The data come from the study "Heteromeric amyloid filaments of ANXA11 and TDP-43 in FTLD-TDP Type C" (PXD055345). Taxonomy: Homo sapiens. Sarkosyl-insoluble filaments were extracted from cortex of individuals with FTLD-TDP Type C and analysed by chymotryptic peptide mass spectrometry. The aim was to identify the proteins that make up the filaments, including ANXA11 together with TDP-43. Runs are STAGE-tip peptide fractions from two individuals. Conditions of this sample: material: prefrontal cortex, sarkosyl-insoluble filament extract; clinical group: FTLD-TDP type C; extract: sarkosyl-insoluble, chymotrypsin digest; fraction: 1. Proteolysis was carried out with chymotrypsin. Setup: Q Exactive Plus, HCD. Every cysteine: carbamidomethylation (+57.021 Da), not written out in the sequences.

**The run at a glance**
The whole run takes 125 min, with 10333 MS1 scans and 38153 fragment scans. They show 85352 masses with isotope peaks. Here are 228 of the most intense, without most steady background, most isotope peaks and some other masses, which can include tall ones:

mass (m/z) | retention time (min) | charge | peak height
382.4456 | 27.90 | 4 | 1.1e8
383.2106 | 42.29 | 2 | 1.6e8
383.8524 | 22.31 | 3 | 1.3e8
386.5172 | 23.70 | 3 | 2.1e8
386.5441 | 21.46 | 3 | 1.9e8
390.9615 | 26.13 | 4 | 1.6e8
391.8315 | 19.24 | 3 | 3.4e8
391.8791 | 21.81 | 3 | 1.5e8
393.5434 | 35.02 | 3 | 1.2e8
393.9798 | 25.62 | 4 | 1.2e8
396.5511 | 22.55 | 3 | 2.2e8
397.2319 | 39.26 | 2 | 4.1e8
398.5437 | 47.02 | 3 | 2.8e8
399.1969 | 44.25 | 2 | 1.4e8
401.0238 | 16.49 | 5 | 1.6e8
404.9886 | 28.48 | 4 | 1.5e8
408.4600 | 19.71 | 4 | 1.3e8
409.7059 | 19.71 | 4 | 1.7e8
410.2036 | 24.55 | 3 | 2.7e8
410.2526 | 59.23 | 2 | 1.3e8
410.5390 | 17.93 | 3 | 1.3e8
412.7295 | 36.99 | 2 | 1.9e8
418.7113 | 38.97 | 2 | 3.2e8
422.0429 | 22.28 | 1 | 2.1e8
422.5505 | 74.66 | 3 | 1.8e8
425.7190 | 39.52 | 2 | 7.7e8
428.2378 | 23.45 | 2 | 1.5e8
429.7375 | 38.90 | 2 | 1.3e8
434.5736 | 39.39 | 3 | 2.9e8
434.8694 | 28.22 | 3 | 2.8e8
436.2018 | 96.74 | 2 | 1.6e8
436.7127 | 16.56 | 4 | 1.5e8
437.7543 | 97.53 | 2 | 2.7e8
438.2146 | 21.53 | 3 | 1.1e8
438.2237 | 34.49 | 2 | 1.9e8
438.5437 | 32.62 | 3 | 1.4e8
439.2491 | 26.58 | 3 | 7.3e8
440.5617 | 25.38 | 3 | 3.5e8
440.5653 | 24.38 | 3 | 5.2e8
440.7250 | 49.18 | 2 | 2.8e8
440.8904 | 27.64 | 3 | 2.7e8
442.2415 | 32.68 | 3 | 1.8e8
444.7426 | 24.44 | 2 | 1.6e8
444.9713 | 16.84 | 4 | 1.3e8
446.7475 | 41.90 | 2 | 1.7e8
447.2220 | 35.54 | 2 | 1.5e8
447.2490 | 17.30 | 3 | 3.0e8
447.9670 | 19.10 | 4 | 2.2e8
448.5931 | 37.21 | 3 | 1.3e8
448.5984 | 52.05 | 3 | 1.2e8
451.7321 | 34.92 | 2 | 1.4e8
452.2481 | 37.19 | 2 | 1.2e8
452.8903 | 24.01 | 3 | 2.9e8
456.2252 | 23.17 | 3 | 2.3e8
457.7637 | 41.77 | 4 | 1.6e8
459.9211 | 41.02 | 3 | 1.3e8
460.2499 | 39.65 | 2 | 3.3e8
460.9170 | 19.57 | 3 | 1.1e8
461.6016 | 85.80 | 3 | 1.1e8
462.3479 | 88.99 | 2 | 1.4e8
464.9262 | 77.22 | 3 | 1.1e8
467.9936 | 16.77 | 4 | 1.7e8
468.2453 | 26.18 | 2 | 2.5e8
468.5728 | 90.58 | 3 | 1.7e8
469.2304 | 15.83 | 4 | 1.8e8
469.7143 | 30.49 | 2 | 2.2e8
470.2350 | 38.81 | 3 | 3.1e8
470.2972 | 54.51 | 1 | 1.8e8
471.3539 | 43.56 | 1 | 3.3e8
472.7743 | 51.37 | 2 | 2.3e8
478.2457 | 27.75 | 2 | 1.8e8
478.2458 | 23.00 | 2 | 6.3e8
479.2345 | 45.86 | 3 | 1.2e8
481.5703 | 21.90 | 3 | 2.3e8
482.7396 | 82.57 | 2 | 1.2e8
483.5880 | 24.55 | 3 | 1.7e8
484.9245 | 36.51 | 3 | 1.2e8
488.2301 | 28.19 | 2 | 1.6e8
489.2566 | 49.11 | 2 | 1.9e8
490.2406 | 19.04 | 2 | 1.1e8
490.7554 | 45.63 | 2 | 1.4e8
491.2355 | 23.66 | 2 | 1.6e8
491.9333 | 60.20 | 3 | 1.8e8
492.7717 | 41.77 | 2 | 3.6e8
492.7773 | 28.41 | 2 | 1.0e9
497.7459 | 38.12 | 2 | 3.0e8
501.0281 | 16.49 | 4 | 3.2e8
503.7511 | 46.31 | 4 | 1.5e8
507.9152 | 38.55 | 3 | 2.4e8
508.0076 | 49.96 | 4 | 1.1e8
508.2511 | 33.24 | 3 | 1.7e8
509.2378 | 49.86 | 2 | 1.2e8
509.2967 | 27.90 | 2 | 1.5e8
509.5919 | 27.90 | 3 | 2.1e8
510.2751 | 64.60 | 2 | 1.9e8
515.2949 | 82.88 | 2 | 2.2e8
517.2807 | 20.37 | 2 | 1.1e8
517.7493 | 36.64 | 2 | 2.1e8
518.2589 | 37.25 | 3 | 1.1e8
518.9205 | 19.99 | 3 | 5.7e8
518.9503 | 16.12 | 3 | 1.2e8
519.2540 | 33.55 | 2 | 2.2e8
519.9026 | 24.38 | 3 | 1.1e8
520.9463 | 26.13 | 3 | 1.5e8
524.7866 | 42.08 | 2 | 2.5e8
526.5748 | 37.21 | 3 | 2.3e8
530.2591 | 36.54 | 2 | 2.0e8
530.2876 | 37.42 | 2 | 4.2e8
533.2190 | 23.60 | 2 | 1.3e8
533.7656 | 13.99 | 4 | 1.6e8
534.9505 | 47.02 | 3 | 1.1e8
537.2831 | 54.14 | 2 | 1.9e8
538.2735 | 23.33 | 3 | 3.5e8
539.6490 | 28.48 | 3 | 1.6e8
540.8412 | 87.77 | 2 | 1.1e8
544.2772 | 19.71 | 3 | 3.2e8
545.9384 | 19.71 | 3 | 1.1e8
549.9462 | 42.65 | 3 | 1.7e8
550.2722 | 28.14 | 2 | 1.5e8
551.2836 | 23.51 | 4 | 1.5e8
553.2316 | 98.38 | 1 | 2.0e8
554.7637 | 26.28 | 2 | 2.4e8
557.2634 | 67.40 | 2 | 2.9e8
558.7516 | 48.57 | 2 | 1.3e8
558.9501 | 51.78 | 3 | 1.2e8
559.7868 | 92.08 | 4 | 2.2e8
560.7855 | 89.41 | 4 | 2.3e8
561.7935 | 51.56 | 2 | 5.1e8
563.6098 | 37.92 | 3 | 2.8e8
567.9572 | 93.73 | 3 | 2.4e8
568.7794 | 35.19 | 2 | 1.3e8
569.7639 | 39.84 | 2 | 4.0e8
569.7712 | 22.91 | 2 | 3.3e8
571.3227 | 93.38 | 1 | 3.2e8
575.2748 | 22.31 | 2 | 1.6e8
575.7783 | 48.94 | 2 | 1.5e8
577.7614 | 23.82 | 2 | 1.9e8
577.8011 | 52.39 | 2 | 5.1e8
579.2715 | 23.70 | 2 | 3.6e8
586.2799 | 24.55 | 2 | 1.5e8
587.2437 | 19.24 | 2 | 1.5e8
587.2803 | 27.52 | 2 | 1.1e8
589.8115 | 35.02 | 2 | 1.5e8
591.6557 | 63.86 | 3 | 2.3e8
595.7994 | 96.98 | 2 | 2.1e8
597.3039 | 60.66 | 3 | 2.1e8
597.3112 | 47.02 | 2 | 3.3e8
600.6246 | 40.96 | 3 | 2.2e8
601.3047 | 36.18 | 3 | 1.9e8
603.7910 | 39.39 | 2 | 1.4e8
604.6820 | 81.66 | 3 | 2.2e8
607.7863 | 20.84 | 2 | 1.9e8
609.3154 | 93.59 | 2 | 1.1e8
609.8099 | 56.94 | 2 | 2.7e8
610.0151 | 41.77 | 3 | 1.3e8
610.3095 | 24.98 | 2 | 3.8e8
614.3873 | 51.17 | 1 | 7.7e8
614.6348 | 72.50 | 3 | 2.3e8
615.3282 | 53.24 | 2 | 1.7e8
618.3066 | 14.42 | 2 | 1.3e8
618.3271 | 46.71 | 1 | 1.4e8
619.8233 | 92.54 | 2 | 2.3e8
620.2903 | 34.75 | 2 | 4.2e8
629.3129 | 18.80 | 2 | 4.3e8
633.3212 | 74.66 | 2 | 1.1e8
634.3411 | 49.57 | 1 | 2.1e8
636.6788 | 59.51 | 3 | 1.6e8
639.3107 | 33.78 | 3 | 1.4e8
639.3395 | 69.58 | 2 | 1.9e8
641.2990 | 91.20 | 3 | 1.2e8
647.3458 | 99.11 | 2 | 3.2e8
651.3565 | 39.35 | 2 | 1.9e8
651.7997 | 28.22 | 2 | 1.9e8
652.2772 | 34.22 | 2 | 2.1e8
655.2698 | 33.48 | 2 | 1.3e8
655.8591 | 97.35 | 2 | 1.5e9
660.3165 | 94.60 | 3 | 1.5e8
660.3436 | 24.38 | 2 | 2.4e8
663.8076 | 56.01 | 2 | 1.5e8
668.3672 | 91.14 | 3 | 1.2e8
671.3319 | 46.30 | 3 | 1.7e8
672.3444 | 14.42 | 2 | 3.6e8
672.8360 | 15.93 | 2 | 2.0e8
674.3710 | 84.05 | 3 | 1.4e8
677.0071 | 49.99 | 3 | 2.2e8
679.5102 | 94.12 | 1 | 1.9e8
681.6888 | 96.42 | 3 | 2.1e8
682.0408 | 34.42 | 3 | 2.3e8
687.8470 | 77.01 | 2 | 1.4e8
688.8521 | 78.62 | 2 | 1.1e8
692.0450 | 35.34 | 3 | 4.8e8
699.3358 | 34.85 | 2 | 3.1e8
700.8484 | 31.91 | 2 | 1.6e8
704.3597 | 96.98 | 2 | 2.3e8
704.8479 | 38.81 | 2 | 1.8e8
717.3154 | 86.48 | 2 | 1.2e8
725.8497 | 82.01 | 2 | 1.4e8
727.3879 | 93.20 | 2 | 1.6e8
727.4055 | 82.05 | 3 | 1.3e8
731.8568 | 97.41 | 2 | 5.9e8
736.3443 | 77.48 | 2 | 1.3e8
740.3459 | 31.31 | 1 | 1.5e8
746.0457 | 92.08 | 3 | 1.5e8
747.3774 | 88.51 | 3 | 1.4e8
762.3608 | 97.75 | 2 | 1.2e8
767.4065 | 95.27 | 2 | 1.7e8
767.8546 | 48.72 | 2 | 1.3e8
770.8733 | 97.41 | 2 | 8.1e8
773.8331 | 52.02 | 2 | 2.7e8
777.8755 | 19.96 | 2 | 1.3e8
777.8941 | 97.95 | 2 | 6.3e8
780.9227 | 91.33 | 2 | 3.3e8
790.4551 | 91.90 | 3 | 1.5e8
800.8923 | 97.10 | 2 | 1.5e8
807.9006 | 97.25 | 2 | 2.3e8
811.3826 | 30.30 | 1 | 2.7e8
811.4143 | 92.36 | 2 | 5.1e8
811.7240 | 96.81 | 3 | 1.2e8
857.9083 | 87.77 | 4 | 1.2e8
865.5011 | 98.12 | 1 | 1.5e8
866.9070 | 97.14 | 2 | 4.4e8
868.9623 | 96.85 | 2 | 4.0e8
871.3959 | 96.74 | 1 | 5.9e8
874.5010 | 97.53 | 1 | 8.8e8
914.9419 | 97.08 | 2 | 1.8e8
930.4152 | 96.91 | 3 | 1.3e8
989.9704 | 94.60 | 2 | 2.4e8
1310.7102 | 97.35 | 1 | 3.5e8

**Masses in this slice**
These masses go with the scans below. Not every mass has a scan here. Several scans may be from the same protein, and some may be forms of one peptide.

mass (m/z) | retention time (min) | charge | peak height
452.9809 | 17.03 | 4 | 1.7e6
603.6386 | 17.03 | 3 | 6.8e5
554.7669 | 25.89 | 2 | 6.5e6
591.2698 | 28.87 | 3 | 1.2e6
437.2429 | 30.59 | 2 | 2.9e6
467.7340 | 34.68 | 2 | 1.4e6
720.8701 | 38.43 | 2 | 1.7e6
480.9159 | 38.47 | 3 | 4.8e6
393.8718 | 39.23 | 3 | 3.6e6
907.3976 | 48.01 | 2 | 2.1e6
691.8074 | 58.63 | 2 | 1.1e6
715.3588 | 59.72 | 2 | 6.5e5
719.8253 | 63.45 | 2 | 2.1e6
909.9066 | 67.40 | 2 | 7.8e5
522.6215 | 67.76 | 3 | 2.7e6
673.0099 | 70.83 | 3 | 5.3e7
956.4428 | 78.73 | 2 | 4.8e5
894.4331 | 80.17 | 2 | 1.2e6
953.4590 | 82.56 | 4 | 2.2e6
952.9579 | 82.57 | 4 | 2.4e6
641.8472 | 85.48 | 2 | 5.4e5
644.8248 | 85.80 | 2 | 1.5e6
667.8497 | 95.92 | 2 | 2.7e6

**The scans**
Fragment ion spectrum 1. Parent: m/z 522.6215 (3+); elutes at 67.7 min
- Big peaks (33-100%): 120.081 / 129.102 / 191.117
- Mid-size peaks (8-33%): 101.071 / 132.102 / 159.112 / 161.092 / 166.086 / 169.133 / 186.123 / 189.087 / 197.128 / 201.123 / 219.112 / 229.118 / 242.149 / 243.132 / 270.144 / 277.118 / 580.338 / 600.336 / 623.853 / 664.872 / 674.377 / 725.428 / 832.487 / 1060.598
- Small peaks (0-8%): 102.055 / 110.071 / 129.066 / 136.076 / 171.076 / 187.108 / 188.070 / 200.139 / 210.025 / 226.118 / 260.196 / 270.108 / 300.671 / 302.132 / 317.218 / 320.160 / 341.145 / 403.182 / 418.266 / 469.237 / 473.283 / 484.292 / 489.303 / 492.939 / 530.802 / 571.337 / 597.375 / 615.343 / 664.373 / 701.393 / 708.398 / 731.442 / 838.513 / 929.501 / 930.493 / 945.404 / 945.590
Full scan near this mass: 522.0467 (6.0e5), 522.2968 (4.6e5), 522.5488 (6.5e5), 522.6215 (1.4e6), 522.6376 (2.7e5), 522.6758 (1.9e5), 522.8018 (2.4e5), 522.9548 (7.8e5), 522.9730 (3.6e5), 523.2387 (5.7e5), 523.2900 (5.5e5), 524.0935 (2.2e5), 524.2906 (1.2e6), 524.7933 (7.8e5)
Putative peptide: AFTSVDLTNKATGKL (confidence 99%)
Protein: Acyl-coenzyme A thioesterase 13 (ACOT13, Q9NPJ3)
Assignments: 120.081 -> imm. F; 132.102 -> y1; 159.112 -> y3(2+); 161.092 -> int. TS-CO; 171.076 -> int. TS-H2O; 186.123 -> int. GK; 187.108 -> int. SV; 189.087 -> int. TS; 191.117 -> a2; 200.139 -> int. KA; 201.123 -> y4-NH3(2+); 219.112 -> b2; 229.118 -> int. DL; 260.196 -> y2; 302.132 -> int. SVD; 317.218 -> y3; 320.160 -> b3; 403.182 -> int. TSVD; 418.266 -> y4; 489.303 -> y5; 530.802 -> y10(2+); 571.337 -> y11-H2O(2+); 580.338 -> y11(2+); 615.343 -> y12-NH3(2+); 623.853 -> y12(2+); 674.377 -> y13(2+); 731.442 -> y7; 832.487 -> y8; 1060.598 -> y10

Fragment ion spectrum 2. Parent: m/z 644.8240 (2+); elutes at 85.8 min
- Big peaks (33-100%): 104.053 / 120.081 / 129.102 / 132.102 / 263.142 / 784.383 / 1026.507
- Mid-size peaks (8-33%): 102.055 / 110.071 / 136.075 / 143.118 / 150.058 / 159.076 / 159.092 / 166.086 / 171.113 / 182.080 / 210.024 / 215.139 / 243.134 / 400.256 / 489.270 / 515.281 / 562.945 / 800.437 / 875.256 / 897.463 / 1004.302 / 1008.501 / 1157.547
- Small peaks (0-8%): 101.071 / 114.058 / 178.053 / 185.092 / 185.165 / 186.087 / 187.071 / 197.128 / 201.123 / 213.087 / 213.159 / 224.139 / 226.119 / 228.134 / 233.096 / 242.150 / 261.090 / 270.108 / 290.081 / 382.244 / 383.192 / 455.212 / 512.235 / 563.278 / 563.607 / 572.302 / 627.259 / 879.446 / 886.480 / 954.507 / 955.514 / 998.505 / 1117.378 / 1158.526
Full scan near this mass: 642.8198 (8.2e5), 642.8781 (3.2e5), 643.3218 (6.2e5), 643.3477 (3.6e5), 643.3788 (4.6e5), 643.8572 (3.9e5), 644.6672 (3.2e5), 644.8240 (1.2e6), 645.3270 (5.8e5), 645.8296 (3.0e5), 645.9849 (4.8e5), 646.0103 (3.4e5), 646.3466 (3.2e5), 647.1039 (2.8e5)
Putative peptide: KTAVDGPDLEML (confidence 99%)
Protein: Peptidyl-prolyl cis-trans isomerase FKBP8 (FKBP8, Q14318)
Assignments: 102.055 -> imm. E; 104.053 -> imm. M; 132.102 -> y1; 143.118 -> int. AV-CO; 171.113 -> int. AV; 185.092 -> int. PD-CO; 213.087 -> int. PD; 215.139 -> int. LE-CO; 233.096 -> int. EM-CO; 243.134 -> int. LE; 261.090 -> int. EM; 263.142 -> y2; 270.108 -> int. DGP; 382.244 -> b4-H2O; 383.192 -> int. GPDL; 400.256 -> b4; 455.212 -> int. PDLE; 515.281 -> b5; 572.302 -> b6; 784.383 -> b8; 879.446 -> b9-H2O; 897.463 -> b9; 1008.501 -> b10-H2O; 1026.507 -> b10; 1157.547 -> b11

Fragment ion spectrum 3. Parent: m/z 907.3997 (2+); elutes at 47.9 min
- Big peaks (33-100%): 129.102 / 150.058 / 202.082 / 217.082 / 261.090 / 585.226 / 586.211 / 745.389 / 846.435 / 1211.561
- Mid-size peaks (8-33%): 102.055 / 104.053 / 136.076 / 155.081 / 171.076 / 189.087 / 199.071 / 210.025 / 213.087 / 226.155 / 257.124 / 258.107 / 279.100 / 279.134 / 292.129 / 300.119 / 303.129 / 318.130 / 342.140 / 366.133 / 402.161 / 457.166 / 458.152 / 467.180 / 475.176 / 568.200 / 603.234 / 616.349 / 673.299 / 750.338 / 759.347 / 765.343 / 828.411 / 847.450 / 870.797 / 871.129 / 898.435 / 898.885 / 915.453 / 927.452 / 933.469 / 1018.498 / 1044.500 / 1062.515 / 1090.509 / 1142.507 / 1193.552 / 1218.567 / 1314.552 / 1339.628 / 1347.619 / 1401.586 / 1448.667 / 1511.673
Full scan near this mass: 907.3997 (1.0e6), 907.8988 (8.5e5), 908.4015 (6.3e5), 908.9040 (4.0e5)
Putative peptide: SNTGDGAPKVYQETSEM (confidence 99%)
Protein: Myeloid leukemia factor 2 (MLF2, Q15773)
Assignments: 102.055 -> imm. E; 104.053 -> imm. M; 136.076 -> imm. Y; 150.058 -> y1; 171.076 -> int. TS-H2O; 189.087 -> int. TS; 199.071 -> int. SE-H2O; 202.082 -> b2; 217.082 -> int. SE; 226.155 -> int. PK; 258.107 -> int. QE; 261.090 -> y2-H2O; 279.100 -> y2; 292.129 -> int. YQ; 300.119 -> int. ETS-H2O; 303.129 -> b3; 318.130 -> int. ETS; 342.140 -> b4-H2O; 366.133 -> y3; 457.166 -> b5-H2O; 458.152 -> b5-NH3; 467.180 -> y4; 475.176 -> b5; 585.226 -> b7-H2O; 586.211 -> b7-NH3; 603.234 -> b7; 616.349 -> int. PKVYQ; 745.389 -> int. PKVYQE; 759.347 -> b15-H2O(2+); 898.885 -> precursor-NH3(2+); 927.452 -> b10; 1062.515 -> a11; 1090.509 -> b11; 1193.552 -> y10-H2O; 1211.561 -> y10; 1218.567 -> b12; 1339.628 -> y12; 1347.619 -> b13; 1448.667 -> b14; 1511.673 -> y14

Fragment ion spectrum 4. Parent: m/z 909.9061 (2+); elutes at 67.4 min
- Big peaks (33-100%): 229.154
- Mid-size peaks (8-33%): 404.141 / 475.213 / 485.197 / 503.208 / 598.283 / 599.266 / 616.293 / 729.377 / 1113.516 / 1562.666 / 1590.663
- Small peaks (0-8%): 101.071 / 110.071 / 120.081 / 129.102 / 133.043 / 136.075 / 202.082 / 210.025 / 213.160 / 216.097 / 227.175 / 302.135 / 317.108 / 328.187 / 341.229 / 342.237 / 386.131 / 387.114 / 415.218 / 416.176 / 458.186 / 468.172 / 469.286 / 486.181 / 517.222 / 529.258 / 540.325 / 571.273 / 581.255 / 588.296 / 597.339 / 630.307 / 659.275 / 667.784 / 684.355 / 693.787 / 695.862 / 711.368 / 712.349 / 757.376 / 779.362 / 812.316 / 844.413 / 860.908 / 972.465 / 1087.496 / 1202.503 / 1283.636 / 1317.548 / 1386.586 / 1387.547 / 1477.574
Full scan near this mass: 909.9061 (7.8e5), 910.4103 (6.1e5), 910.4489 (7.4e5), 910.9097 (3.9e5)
Putative peptide: RAIQAGCSQDDDCLPL (confidence 99%)
Protein: Disks large-associated protein 3 (DLGAP3, O95886)
Assignments: 101.071 -> imm. Q; 133.043 -> imm. C(cam); 229.154 -> y2; 341.229 -> b3; 342.237 -> y3; 469.286 -> b4; 540.325 -> b5; 597.339 -> b6; 659.275 -> b12(2+); 729.377 -> a7; 757.376 -> b7; 844.413 -> b8; 972.465 -> b9; 1087.496 -> b10; 1202.503 -> b11; 1317.548 -> b12; 1477.574 -> b13; 1562.666 -> a14; 1590.663 -> b14

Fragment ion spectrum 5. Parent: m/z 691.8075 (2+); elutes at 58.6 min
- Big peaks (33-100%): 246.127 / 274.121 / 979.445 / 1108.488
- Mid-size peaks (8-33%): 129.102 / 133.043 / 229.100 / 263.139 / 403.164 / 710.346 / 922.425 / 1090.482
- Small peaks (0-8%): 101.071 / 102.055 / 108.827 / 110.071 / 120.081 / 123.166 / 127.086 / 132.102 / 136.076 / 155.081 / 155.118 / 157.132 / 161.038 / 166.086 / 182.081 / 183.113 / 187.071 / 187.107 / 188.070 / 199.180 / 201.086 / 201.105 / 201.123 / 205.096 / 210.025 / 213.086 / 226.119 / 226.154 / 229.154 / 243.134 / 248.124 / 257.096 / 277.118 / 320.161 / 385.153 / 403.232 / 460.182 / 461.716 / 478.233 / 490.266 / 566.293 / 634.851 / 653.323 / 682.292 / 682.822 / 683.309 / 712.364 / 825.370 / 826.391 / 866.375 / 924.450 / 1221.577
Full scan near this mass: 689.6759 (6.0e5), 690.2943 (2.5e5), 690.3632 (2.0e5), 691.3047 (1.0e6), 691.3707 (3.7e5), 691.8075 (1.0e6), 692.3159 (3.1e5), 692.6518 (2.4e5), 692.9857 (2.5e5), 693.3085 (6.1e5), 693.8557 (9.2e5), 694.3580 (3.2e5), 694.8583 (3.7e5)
Putative peptide: CLEGPDGSYRDL via the M+1 peak (confidence 99%)
Protein: Disks large-associated protein 3 (DLGAP3, O95886)
Assignments: 102.055 -> imm. E; 127.086 -> int. GP-CO; 132.102 -> y1; 133.043 -> a1; 136.076 -> imm. Y; 155.081 -> int. GP; 187.071 -> int. EG; 213.086 -> int. PD; 243.134 -> int. LE; 246.127 -> a2; 274.121 -> b2; 385.153 -> b3-H2O; 403.164 -> b3; 403.232 -> y3; 460.182 -> b4; 461.716 -> y8(2+); 566.293 -> y4; 653.323 -> y5; 710.346 -> y6; 825.370 -> y7; 922.425 -> y8; 979.445 -> y9; 1090.482 -> y10-H2O; 1108.488 -> y10; 1221.577 -> y11

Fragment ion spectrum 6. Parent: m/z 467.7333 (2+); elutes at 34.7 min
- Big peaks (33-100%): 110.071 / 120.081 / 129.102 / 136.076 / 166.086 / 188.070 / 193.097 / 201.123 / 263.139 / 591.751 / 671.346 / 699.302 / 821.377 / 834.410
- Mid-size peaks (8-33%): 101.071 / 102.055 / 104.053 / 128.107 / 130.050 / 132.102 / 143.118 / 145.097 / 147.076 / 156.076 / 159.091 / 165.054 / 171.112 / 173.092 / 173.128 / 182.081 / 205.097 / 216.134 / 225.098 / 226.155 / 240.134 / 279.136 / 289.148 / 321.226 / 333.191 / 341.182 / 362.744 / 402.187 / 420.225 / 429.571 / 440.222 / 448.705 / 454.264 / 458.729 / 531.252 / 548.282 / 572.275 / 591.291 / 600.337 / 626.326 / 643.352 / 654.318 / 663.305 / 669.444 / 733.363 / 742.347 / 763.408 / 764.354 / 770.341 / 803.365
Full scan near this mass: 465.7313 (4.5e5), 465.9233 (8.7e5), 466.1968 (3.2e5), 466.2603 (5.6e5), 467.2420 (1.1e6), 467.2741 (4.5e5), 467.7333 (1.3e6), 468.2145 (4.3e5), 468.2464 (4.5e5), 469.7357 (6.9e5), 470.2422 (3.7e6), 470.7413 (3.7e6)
Putative peptide: LGTDQSKW (confidence 99%)
Protein: S-formylglutathione hydrolase (ESD, P10768)
Assignments: 101.071 -> imm. Q; 143.118 -> a2; 159.091 -> imm. W; 171.112 -> b2; 205.097 -> y1; 333.191 -> y2; 402.187 -> y7-H2O(2+); 420.225 -> y3; 458.729 -> precursor-H2O(2+); 531.252 -> y4-NH3; 548.282 -> y4; 663.305 -> y5; 764.354 -> y6; 803.365 -> y7-H2O; 821.377 -> y7

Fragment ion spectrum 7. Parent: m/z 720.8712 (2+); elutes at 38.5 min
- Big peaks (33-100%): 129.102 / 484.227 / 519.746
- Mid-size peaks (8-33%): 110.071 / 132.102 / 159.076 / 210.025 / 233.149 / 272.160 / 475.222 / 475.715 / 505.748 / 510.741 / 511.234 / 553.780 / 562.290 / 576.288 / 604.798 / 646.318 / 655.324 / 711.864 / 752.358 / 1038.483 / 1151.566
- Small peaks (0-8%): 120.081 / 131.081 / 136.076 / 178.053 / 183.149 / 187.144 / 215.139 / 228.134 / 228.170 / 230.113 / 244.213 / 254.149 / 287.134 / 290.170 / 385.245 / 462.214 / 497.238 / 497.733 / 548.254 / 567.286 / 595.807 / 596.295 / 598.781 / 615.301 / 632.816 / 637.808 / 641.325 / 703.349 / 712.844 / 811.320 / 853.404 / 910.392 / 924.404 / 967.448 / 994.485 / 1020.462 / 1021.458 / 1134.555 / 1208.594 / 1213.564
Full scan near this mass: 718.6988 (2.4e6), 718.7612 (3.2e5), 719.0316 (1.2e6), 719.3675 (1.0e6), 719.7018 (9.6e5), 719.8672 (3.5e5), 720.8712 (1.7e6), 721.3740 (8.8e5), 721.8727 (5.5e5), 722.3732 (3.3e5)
Putative peptide: KVEEEHTNAIGTL (confidence 99%)
Protein: Acyl-coenzyme A thioesterase 13 (ACOT13, Q9NPJ3)
Assignments: 110.071 -> imm. H; 131.081 -> int. GT-CO; 132.102 -> y1; 159.076 -> int. GT; 215.139 -> y2-H2O; 228.170 -> b2; 233.149 -> y2; 272.160 -> y3-H2O; 287.134 -> int. TNA; 290.170 -> y3; 385.245 -> y4-H2O; 475.222 -> b8-H2O(2+); 475.715 -> b8-NH3(2+); 484.227 -> b8(2+); 510.741 -> b9-H2O(2+); 511.234 -> b9-NH3(2+); 519.746 -> b9(2+); 567.286 -> b10-H2O(2+); 576.288 -> b10(2+); 604.798 -> b11(2+); 615.301 -> b5; 646.318 -> b12-H2O(2+); 655.324 -> b12(2+); 711.864 -> precursor-H2O(2+); 752.358 -> b6; 853.404 -> b7; 967.448 -> b8; 1021.458 -> b9-NH3; 1038.483 -> b9; 1151.566 -> b10; 1208.594 -> b11; 1213.564 -> y11

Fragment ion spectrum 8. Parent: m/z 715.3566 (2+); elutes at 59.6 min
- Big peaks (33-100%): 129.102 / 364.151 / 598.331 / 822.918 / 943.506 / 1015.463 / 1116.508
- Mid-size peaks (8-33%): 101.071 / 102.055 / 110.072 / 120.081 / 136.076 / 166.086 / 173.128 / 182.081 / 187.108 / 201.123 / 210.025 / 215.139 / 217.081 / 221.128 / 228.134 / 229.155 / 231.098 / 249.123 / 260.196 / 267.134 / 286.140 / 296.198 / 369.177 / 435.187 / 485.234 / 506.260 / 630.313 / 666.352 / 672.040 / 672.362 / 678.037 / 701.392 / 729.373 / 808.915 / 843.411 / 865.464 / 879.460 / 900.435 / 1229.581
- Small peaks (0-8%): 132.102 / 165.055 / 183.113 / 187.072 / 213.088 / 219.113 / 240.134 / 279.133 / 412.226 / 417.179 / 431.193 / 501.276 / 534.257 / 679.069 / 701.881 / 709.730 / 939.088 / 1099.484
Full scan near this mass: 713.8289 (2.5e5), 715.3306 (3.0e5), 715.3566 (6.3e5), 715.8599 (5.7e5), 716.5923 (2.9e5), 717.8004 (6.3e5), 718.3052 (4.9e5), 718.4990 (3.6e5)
Putative peptide: LSITDGNMPGTRPA (confidence 99%)
Protein: Myeloid leukemia factor 2 (MLF2, Q15773)
Assignments: 173.128 -> a2; 183.113 -> b2-H2O; 187.108 -> y2; 201.123 -> b2; 296.198 -> b3-H2O; 501.276 -> y5; 598.331 -> y6; 729.373 -> y7; 843.411 -> y8; 900.435 -> y9; 1015.463 -> y10; 1099.484 -> y11-NH3; 1116.508 -> y11; 1229.581 -> y12

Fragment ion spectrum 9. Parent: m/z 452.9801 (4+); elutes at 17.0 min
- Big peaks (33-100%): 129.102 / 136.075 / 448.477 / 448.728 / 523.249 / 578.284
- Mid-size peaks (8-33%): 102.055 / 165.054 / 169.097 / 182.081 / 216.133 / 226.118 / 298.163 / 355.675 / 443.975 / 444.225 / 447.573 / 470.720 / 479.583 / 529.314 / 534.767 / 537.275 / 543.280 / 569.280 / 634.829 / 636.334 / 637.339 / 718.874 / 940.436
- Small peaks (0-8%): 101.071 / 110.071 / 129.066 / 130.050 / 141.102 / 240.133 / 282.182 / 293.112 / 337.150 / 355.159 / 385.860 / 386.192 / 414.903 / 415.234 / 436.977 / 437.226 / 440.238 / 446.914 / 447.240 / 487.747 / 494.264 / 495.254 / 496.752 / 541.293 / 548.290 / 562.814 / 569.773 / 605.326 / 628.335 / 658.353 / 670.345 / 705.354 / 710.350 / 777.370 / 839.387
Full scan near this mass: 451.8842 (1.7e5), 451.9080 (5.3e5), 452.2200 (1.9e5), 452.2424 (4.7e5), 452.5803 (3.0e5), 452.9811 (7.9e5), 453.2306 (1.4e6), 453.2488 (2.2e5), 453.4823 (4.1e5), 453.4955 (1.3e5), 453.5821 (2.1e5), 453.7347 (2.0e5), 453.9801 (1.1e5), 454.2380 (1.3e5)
Putative peptide: EDKPALSKTEDRKEY (confidence 99%)
Protein: Ubiquitin carboxyl-terminal hydrolase 9X (USP9X, Q93008) (or a close relative)
Assignments: 102.055 -> a1; 136.075 -> imm. Y; 141.102 -> int. PA-CO; 169.097 -> int. PA; 182.081 -> y1; 216.133 -> int. SK; 282.182 -> int. PAL; 293.112 -> y2-H2O; 298.163 -> y4(2+); 355.159 -> b3-H2O; 355.675 -> y5(2+); 385.860 -> y9(3+); 386.192 -> y9(3+) 13C; 448.477 -> precursor-H2O(4+); 448.728 -> precursor-NH3(4+); 470.720 -> y7(2+); 479.583 -> y12(3+); 523.249 -> b5-H2O; 534.767 -> y8(2+); 543.280 -> b14(3+); 569.280 -> y9-H2O(2+); 569.773 -> y9-NH3(2+); 578.284 -> y9(2+); 634.829 -> y10(2+); 636.334 -> b6-H2O; 670.345 -> y11(2+); 710.350 -> y5; 718.874 -> y12(2+); 839.387 -> y6; 940.436 -> y7

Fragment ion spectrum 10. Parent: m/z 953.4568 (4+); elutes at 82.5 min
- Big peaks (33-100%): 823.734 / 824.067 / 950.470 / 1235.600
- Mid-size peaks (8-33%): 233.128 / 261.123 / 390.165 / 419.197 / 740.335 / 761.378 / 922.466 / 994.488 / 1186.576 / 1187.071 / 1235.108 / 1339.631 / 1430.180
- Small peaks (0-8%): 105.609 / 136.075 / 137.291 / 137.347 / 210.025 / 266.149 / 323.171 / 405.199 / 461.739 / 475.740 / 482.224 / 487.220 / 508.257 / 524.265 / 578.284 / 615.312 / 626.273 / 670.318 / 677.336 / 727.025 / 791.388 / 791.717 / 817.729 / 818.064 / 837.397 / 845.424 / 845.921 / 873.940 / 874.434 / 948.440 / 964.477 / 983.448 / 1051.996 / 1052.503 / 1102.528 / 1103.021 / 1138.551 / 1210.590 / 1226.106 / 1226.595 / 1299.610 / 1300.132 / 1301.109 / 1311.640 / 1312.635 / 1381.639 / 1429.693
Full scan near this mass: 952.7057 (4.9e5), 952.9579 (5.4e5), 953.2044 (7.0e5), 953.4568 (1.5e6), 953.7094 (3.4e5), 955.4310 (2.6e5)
Putative peptide: AYREGYPLPYEPPATDGSPGPAPAPTPGPGAGRRDSW via the M+3 peak (confidence 90%)
Protein: Disks large-associated protein 3 (DLGAP3, O95886)
Assignments: 136.075 -> imm. Y; 233.128 -> int. YP-CO; 261.123 -> int. YP; 266.149 -> int. PPA; 323.171 -> int. PGPA; 390.165 -> int. PYE; 419.197 -> b7(2+); 475.740 -> b8(2+); 482.224 -> int. PPATD; 487.220 -> int. PYEP; 524.265 -> b9(2+); 578.284 -> y11(2+); 615.312 -> y19(3+); 670.318 -> b11(2+); 677.336 -> y13(2+); 740.335 -> b6; 761.378 -> y15(2+); 791.388 -> y25(3+); 791.717 -> y25(3+) 13C; 823.734 -> y26(3+); 824.067 -> y26(3+) 13C; 837.397 -> b7; 845.424 -> y17(2+); 845.921 -> y17(2+) 13C; 873.940 -> y18(2+); 922.466 -> y19(2+); 948.440 -> precursor-NH3(4+); 950.470 -> b8; 994.488 -> y21(2+); 1051.996 -> y22(2+); 1052.503 -> y22(2+) 13C; 1102.528 -> y23(2+); 1103.021 -> y23(2+) 13C; 1138.551 -> y11-NH3; 1186.576 -> y25(2+); 1187.071 -> y25(2+) 13C; 1210.590 -> b10; 1226.106 -> y26-H2O(2+); 1226.595 -> y26-NH3(2+); 1235.108 -> y26(2+); 1235.600 -> y26(2+) 13C; 1299.610 -> y27(2+); 1311.640 -> a11; 1312.635 -> a11 13C; 1339.631 -> b11; 1429.693 -> y29(2+)

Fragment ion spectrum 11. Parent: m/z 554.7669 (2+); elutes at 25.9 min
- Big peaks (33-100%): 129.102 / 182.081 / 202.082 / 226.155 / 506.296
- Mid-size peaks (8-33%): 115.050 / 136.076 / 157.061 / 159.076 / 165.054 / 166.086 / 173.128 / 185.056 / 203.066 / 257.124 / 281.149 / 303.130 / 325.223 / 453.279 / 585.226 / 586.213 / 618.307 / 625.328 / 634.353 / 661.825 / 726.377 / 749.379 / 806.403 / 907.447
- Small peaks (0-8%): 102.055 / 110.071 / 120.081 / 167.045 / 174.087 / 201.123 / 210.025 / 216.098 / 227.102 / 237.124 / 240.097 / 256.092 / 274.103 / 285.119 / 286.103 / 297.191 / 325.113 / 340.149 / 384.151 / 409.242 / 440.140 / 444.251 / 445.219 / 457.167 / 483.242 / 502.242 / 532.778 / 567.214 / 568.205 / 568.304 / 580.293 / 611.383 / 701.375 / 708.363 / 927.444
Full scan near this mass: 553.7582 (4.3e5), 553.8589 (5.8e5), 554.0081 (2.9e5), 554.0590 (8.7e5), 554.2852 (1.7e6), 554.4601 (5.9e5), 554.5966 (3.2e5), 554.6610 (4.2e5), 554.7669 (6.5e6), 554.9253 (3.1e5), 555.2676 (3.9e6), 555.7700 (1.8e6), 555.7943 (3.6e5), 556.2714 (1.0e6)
Relative to scan 3, the neutral mass is about 705.27 Da lighter. Shared peaks include scan 3's b2, b3 and b10. Moved by the same mass: scan 3's y10 to 506.296 (y4 here), y12 to 634.353 (y6 here), y14 to 806.403 (y8 here).
Putative peptide: SNTGDGAPKVY (confidence 99%)
Protein: Myeloid leukemia factor 2 (MLF2, Q15773)
Assignments: 136.076 -> imm. Y; 159.076 -> int. TG; 174.087 -> a2; 182.081 -> y1; 185.056 -> b2-NH3; 202.082 -> b2; 216.098 -> int. NT; 226.155 -> int. PK; 256.092 -> int. TGD-H2O; 274.103 -> int. TGD; 281.149 -> y2; 285.119 -> b3-H2O; 286.103 -> b3-NH3; 297.191 -> int. APK; 303.130 -> b3; 325.223 -> int. PKV; 409.242 -> y3; 445.219 -> y9-H2O(2+); 457.167 -> b5-H2O; 502.242 -> y10-H2O(2+); 506.296 -> y4; 585.226 -> b7-H2O; 586.213 -> b7-NH3; 634.353 -> y6; 749.379 -> y7; 806.403 -> y8; 907.447 -> y9; 927.444 -> b10

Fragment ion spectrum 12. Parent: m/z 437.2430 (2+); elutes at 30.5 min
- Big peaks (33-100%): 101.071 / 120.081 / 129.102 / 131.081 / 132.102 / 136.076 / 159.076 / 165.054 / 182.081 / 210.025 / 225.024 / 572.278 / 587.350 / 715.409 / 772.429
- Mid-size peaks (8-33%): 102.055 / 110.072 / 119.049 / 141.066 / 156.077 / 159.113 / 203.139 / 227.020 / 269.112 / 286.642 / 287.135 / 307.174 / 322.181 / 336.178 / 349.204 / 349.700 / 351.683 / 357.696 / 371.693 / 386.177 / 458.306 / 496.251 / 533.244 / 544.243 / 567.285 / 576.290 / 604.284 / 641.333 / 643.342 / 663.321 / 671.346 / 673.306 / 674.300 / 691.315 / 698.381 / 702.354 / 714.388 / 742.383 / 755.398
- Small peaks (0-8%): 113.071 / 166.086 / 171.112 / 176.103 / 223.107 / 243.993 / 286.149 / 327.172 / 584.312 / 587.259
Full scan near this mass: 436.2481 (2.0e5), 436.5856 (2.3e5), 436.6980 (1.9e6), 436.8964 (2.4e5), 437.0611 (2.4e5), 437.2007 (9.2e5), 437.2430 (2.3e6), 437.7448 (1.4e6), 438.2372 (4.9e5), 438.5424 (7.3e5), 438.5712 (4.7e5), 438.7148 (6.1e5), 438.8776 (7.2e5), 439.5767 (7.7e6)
Putative peptide: TGQERVAL (confidence 99%)
Protein: Peptidyl-prolyl cis-trans isomerase FKBP8 (FKBP8, Q14318)
Assignments: 101.071 -> imm. Q; 102.055 -> imm. E; 131.081 -> a2; 132.102 -> y1; 141.066 -> b2-H2O; 159.076 -> b2; 171.112 -> int. VA; 203.139 -> y2; 286.149 -> int. ER; 286.642 -> b5(2+); 287.135 -> b3; 327.172 -> b6-H2O(2+); 336.178 -> b6(2+); 349.204 -> y6-H2O(2+); 371.693 -> b7(2+); 458.306 -> y4; 572.278 -> b5; 587.350 -> y5; 671.346 -> b6; 698.381 -> y6-NH3; 714.388 -> a7; 715.409 -> y6; 742.383 -> b7; 755.398 -> y7-NH3; 772.429 -> y7

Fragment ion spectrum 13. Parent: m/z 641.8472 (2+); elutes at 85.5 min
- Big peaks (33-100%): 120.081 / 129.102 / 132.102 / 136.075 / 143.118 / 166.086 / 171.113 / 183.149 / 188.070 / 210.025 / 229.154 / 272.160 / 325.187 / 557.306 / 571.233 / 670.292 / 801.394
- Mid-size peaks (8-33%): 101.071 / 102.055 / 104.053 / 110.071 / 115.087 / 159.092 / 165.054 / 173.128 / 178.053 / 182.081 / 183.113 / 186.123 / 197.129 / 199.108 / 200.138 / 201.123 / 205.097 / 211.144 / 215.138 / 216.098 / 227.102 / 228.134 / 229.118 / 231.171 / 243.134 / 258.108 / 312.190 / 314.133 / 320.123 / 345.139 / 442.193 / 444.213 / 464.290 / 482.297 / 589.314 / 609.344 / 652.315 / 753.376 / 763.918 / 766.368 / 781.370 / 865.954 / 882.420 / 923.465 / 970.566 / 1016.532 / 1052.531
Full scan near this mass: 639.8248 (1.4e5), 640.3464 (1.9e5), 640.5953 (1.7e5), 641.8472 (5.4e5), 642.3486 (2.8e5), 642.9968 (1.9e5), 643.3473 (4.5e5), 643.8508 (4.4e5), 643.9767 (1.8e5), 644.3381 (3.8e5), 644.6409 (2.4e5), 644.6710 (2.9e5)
Putative peptide: AVTPIPESQEVL (confidence 99%)
Protein: Dedicator of cytokinesis protein 4 (DOCK4, Q8N1I0)
Assignments: 101.071 -> imm. Q; 102.055 -> imm. E; 132.102 -> y1; 143.118 -> a2; 171.113 -> b2; 231.171 -> y2; 272.160 -> b3; 312.190 -> int. TPI; 314.133 -> int. PES; 345.139 -> int. ESQ; 442.193 -> int. PESQ; 464.290 -> b5-H2O; 482.297 -> b5; 571.233 -> int. PESQE; 801.394 -> y7; 1052.531 -> b10

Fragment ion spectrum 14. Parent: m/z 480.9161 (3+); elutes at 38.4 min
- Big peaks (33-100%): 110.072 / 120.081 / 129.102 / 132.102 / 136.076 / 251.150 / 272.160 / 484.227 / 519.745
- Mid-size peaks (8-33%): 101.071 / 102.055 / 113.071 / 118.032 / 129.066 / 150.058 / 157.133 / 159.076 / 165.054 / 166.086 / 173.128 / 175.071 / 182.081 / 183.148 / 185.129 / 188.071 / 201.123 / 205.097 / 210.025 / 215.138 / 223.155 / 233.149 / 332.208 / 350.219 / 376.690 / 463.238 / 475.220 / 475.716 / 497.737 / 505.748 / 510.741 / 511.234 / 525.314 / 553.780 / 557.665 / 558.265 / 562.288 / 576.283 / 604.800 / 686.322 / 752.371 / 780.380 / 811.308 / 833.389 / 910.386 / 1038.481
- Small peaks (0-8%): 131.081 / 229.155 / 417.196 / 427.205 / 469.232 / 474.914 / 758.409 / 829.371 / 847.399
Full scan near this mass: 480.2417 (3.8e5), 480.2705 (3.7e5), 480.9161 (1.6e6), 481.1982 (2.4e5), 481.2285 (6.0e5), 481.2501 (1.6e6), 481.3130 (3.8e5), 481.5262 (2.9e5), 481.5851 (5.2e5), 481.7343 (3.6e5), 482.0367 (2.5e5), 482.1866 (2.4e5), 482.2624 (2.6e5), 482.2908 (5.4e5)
The same neutral mass as scan 7, in a different charge state and at about the same time. Recurring here: scan 7's b8(2+), b9, b9(2+), b10(2+), b11(2+), y1 and y2.
Putative peptide: KVEEEHTNAIGTL (confidence 99%)
Protein: Acyl-coenzyme A thioesterase 13 (ACOT13, Q9NPJ3)
Assignments: 102.055 -> imm. E; 110.072 -> imm. H; 132.102 -> y1; 215.138 -> y2-H2O; 233.149 -> y2; 272.160 -> y3-H2O; 427.205 -> b7(2+); 469.232 -> b4-NH3; 474.914 -> precursor-H2O(3+); 475.220 -> b8-H2O(2+); 475.716 -> b8-NH3(2+); 484.227 -> b8(2+); 510.741 -> b9-H2O(2+); 511.234 -> b9-NH3(2+); 519.745 -> b9(2+); 576.283 -> b10(2+); 604.800 -> b11(2+); 1038.481 -> b9

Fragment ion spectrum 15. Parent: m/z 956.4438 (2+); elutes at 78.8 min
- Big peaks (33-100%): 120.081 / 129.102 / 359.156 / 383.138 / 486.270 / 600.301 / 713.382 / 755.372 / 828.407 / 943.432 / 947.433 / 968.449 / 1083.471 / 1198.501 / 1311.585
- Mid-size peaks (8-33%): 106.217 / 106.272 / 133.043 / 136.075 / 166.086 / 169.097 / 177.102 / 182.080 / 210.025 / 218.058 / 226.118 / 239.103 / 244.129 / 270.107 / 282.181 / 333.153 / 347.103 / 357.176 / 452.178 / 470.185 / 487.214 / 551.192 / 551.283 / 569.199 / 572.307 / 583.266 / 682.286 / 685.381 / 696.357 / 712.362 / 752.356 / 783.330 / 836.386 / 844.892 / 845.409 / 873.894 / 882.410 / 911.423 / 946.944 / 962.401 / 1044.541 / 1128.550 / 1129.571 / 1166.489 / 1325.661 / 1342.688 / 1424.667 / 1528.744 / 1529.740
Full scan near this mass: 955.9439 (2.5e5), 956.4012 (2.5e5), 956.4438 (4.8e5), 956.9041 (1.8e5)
Putative peptide: KDDQLLDDGKTLGECGF via the M+1 peak (confidence 99%)
Protein: Elongin-B (ELOB, Q15370)
Assignments: 120.081 -> imm. F; 133.043 -> imm. C(cam); 166.086 -> y1; 218.058 -> int. CG; 226.118 -> b2-H2O; 244.129 -> b2; 347.103 -> int. GEC; 357.176 -> int. DQL; 359.156 -> b3; 383.138 -> y3; 470.185 -> b4-NH3; 487.214 -> b4; 551.192 -> y5-H2O; 569.199 -> y5; 583.266 -> b5-NH3; 600.301 -> b5; 682.286 -> y6; 685.381 -> a6; 696.357 -> b6-NH3; 713.382 -> b6; 783.330 -> y7; 828.407 -> b7; 836.386 -> b15-NH3(2+); 844.892 -> b15(2+); 911.423 -> y8; 943.432 -> b8; 946.944 -> precursor-H2O(2+); 947.433 -> precursor-NH3(2+); 968.449 -> y9; 1083.471 -> y10; 1128.550 -> b10; 1198.501 -> y11; 1311.585 -> y12; 1325.661 -> b12-NH3; 1342.688 -> b12; 1424.667 -> y13; 1528.744 -> b14; 1529.740 -> b14 13C

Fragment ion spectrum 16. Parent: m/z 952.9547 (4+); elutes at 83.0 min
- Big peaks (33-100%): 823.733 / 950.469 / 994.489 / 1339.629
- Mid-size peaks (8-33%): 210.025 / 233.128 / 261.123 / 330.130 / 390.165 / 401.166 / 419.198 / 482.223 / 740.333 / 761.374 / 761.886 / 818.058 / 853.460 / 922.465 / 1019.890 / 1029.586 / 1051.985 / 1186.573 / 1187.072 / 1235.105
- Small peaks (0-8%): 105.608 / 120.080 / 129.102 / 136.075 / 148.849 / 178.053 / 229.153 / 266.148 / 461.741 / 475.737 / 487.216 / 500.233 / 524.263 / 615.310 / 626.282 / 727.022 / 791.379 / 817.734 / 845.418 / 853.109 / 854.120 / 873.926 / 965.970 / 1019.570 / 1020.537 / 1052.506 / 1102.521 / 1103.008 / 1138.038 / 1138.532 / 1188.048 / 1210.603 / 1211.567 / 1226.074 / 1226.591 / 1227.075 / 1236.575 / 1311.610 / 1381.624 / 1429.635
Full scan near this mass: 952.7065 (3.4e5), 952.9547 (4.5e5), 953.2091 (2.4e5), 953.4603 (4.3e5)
Putative peptide: AYREGYPLPYEPPATDGSPGPAPAPTPGPGAGRRDSW via the M+1 peak (confidence 90%)
Protein: Disks large-associated protein 3 (DLGAP3, O95886)
Assignments: 136.075 -> imm. Y; 233.128 -> int. YP-CO; 261.123 -> int. YP; 266.148 -> int. PPA; 390.165 -> int. PYE; 419.198 -> b7(2+); 475.737 -> b8(2+); 482.223 -> int. PPATD; 487.216 -> int. PYEP; 524.263 -> b9(2+); 615.310 -> y19(3+); 740.333 -> b6; 761.374 -> y15(2+); 791.379 -> y25(3+); 823.733 -> y26(3+); 845.418 -> y17(2+); 873.926 -> y18(2+); 922.465 -> y19(2+); 950.469 -> b8; 965.970 -> y20(2+); 994.489 -> y21(2+); 1051.985 -> y22(2+); 1102.521 -> y23(2+); 1138.038 -> y24(2+); 1138.532 -> y11-NH3; 1186.573 -> y25(2+); 1187.072 -> y25(2+) 13C; 1210.603 -> b10; 1226.074 -> y26-H2O(2+); 1226.591 -> y26-NH3(2+); 1235.105 -> y26(2+); 1339.629 -> b11

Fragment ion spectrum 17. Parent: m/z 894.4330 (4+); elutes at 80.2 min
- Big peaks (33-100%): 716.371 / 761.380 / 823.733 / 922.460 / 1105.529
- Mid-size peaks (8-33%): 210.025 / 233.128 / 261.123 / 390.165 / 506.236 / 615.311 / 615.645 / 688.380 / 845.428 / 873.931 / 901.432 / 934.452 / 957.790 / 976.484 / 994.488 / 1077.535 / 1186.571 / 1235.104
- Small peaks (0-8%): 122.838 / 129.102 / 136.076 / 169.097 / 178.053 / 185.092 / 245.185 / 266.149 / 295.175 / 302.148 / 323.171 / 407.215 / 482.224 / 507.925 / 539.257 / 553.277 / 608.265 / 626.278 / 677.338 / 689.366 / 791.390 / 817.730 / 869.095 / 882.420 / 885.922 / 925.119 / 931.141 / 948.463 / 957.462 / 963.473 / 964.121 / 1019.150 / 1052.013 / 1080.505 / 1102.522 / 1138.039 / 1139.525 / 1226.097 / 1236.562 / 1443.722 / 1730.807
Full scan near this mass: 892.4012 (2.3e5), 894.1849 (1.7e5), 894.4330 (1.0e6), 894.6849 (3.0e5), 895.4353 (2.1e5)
Putative peptide: REGYPLPYEPPATDGSPGPAPAPTPGPGAGRRDSW via the M+1 peak (confidence 90%)
Protein: Disks large-associated protein 3 (DLGAP3, O95886)
Assignments: 136.076 -> imm. Y; 169.097 -> int. PA; 185.092 -> int. SP; 233.128 -> int. YP-CO; 261.123 -> int. YP; 266.149 -> int. PPA; 302.148 -> b5(2+); 323.171 -> int. PGPA; 390.165 -> int. PYE; 407.215 -> b7(2+); 482.224 -> int. PPATD; 506.236 -> b4; 507.925 -> y15(3+); 553.277 -> b9(2+); 615.311 -> y19(3+); 615.645 -> y19(3+) 13C; 677.338 -> y13(2+); 688.380 -> a6; 716.371 -> b6; 761.380 -> y15(2+); 791.390 -> y25(3+); 823.733 -> y26(3+); 845.428 -> y17(2+); 873.931 -> y18(2+); 922.460 -> y19(2+); 957.462 -> y20-NH3(2+); 976.484 -> b8; 994.488 -> y21(2+); 1052.013 -> y22(2+); 1077.535 -> a9; 1102.522 -> y23(2+); 1105.529 -> b9; 1138.039 -> y24(2+); 1186.571 -> y25(2+); 1226.097 -> y26-H2O(2+); 1235.104 -> y26(2+); 1730.807 -> b16

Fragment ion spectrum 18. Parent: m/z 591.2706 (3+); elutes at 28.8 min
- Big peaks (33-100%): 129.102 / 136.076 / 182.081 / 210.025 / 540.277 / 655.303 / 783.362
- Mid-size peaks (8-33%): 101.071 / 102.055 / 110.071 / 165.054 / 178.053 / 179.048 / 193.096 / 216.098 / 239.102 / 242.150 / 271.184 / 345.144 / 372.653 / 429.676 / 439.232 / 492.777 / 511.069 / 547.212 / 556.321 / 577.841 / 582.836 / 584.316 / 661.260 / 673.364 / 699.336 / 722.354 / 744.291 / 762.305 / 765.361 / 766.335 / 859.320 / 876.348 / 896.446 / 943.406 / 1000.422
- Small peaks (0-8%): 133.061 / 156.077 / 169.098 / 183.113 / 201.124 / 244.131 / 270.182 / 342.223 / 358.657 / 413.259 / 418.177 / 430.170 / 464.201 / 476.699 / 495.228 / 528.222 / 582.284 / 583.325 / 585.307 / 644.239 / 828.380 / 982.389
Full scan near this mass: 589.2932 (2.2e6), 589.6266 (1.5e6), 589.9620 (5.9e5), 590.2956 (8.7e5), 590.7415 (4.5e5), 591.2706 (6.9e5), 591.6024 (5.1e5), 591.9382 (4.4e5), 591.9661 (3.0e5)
Putative peptide: KCEENTNLQDTTRY (confidence 99%)
Protein: Dedicator of cytokinesis protein 4 (DOCK4, Q8N1I0)
Assignments: 101.071 -> imm. Q; 102.055 -> imm. E; 136.076 -> imm. Y; 182.081 -> y1; 216.098 -> int. NT; 242.150 -> int. LQ; 372.653 -> b6-H2O(2+); 418.177 -> b3; 429.676 -> b7-H2O(2+); 430.170 -> b7-NH3(2+); 439.232 -> y3; 495.228 -> b8(2+); 540.277 -> y4; 547.212 -> b4; 644.239 -> b5-NH3; 655.303 -> y5; 661.260 -> b5; 744.291 -> b6-H2O; 762.305 -> b6; 765.361 -> y6-H2O; 766.335 -> y6-NH3; 783.362 -> y6; 859.320 -> b7-NH3; 876.348 -> b7; 896.446 -> y7

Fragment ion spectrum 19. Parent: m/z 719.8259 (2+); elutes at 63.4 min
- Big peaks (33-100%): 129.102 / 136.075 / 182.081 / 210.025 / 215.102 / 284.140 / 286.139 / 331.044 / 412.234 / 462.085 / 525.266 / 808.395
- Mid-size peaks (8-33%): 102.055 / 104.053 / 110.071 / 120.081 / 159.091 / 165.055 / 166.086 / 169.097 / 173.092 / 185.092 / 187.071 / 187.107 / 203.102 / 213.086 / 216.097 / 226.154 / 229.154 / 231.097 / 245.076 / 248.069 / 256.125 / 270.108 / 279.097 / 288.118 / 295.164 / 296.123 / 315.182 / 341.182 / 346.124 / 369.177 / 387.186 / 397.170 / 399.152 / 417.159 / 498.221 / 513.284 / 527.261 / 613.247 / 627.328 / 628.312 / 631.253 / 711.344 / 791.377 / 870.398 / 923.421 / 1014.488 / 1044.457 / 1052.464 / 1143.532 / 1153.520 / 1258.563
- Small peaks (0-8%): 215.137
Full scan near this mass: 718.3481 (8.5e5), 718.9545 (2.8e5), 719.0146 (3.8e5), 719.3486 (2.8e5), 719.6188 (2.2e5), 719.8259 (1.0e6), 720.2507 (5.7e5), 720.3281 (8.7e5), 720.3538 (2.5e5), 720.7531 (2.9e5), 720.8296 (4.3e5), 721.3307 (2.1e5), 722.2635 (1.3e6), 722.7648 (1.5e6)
Putative peptide: VDATEDPWKTNY (confidence 99%)
Protein: S-formylglutathione hydrolase (ESD, P10768)
Assignments: 102.055 -> imm. E; 136.075 -> imm. Y; 159.091 -> imm. W; 173.092 -> int. AT; 182.081 -> y1; 185.092 -> int. DP-CO; 187.071 -> int. DA; 187.107 -> a2; 203.102 -> int. TE-CO; 213.086 -> int. DP; 215.102 -> b2; 216.097 -> int. TN; 231.097 -> int. TE; 245.076 -> int. ED; 270.108 -> int. DAT-H2O; 279.097 -> y2-NH3; 284.140 -> int. PW; 286.139 -> b3; 288.118 -> int. DAT; 296.123 -> y2; 315.182 -> int. WK; 346.124 -> int. TED; 369.177 -> b4-H2O; 387.186 -> b4; 397.170 -> y3; 412.234 -> int. PWK; 417.159 -> int. DATE; 498.221 -> b5-H2O; 513.284 -> int. PWKT; 525.266 -> y4; 527.261 -> int. DPWK; 613.247 -> b6-H2O; 627.328 -> int. PWKTN; 631.253 -> b6; 711.344 -> y5; 791.377 -> y6-NH3; 808.395 -> y6; 923.421 -> y7; 1052.464 -> y8; 1143.532 -> b10; 1153.520 -> y9

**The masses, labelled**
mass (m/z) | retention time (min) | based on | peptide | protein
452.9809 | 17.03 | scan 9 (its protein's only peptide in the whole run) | EDKPALSKTEDRKEY | USP9X (or a close relative) (rests on one peptide)
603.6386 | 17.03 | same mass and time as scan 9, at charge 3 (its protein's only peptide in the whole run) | EDKPALSKTEDRKEY | USP9X (or a close relative) (rests on one peptide)
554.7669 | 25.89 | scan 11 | SNTGDGAPKVY | MLF2
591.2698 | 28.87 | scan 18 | KCEENTNLQDTTRY | DOCK4
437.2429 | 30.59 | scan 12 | TGQERVAL | FKBP8
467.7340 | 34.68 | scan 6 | LGTDQSKW | ESD
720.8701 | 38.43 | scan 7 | KVEEEHTNAIGTL | ACOT13
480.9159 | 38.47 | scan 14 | KVEEEHTNAIGTL | ACOT13
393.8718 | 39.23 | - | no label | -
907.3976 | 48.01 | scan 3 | SNTGDGAPKVYQETSEM | MLF2
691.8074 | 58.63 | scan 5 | CLEGPDGSYRDL via the M+1 peak | DLGAP3
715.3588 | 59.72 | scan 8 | LSITDGNMPGTRPA | MLF2
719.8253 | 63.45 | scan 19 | VDATEDPWKTNY | ESD
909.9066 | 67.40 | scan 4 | RAIQAGCSQDDDCLPL | DLGAP3
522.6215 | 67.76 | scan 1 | AFTSVDLTNKATGKL | ACOT13
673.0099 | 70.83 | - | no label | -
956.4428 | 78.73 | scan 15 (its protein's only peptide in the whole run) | KDDQLLDDGKTLGECGF via the M+1 peak | ELOB (rests on one peptide)
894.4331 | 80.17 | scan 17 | REGYPLPYEPPATDGSPGPAPAPTPGPGAGRRDSW via the M+1 peak | DLGAP3
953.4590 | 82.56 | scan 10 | AYREGYPLPYEPPATDGSPGPAPAPTPGPGAGRRDSW via the M+3 peak | DLGAP3
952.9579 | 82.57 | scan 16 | AYREGYPLPYEPPATDGSPGPAPAPTPGPGAGRRDSW via the M+1 peak | DLGAP3
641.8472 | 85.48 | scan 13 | AVTPIPESQEVL | DOCK4
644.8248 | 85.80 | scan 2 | KTAVDGPDLEML | FKBP8
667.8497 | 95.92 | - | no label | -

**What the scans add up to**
- Scans 1, 7 and 14: 2 peptides of Acyl-coenzyme A thioesterase 13 (ACOT13, Q9NPJ3). These scans cover residues 43-55 and 114-128 of its 140 residues.
- Scans 2 and 12: 2 peptides of Peptidyl-prolyl cis-trans isomerase FKBP8 (FKBP8, Q14318). These scans cover residues 201-220 of its 412 residues.
- Scans 3, 8 and 11: 3 peptides of Myeloid leukemia factor 2 (MLF2, Q15773). These scans cover residues 41-54 and 111-127 of its 248 residues.
- Scans 4, 5, 10, 16 and 17: 4 peptides of Disks large-associated protein 3 (DLGAP3, O95886). These scans cover residues 288-299, 505-520 and 738-774 of its 979 residues.
- Scans 6 and 19: 2 peptides of S-formylglutathione hydrolase (ESD, P10768). These scans cover residues 107-118 and 192-199 of its 282 residues.
- Scans 13 and 18: 2 peptides of Dedicator of cytokinesis protein 4 (DOCK4, Q8N1I0). These scans cover residues 529-542 and 1384-1395 of its 1966 residues.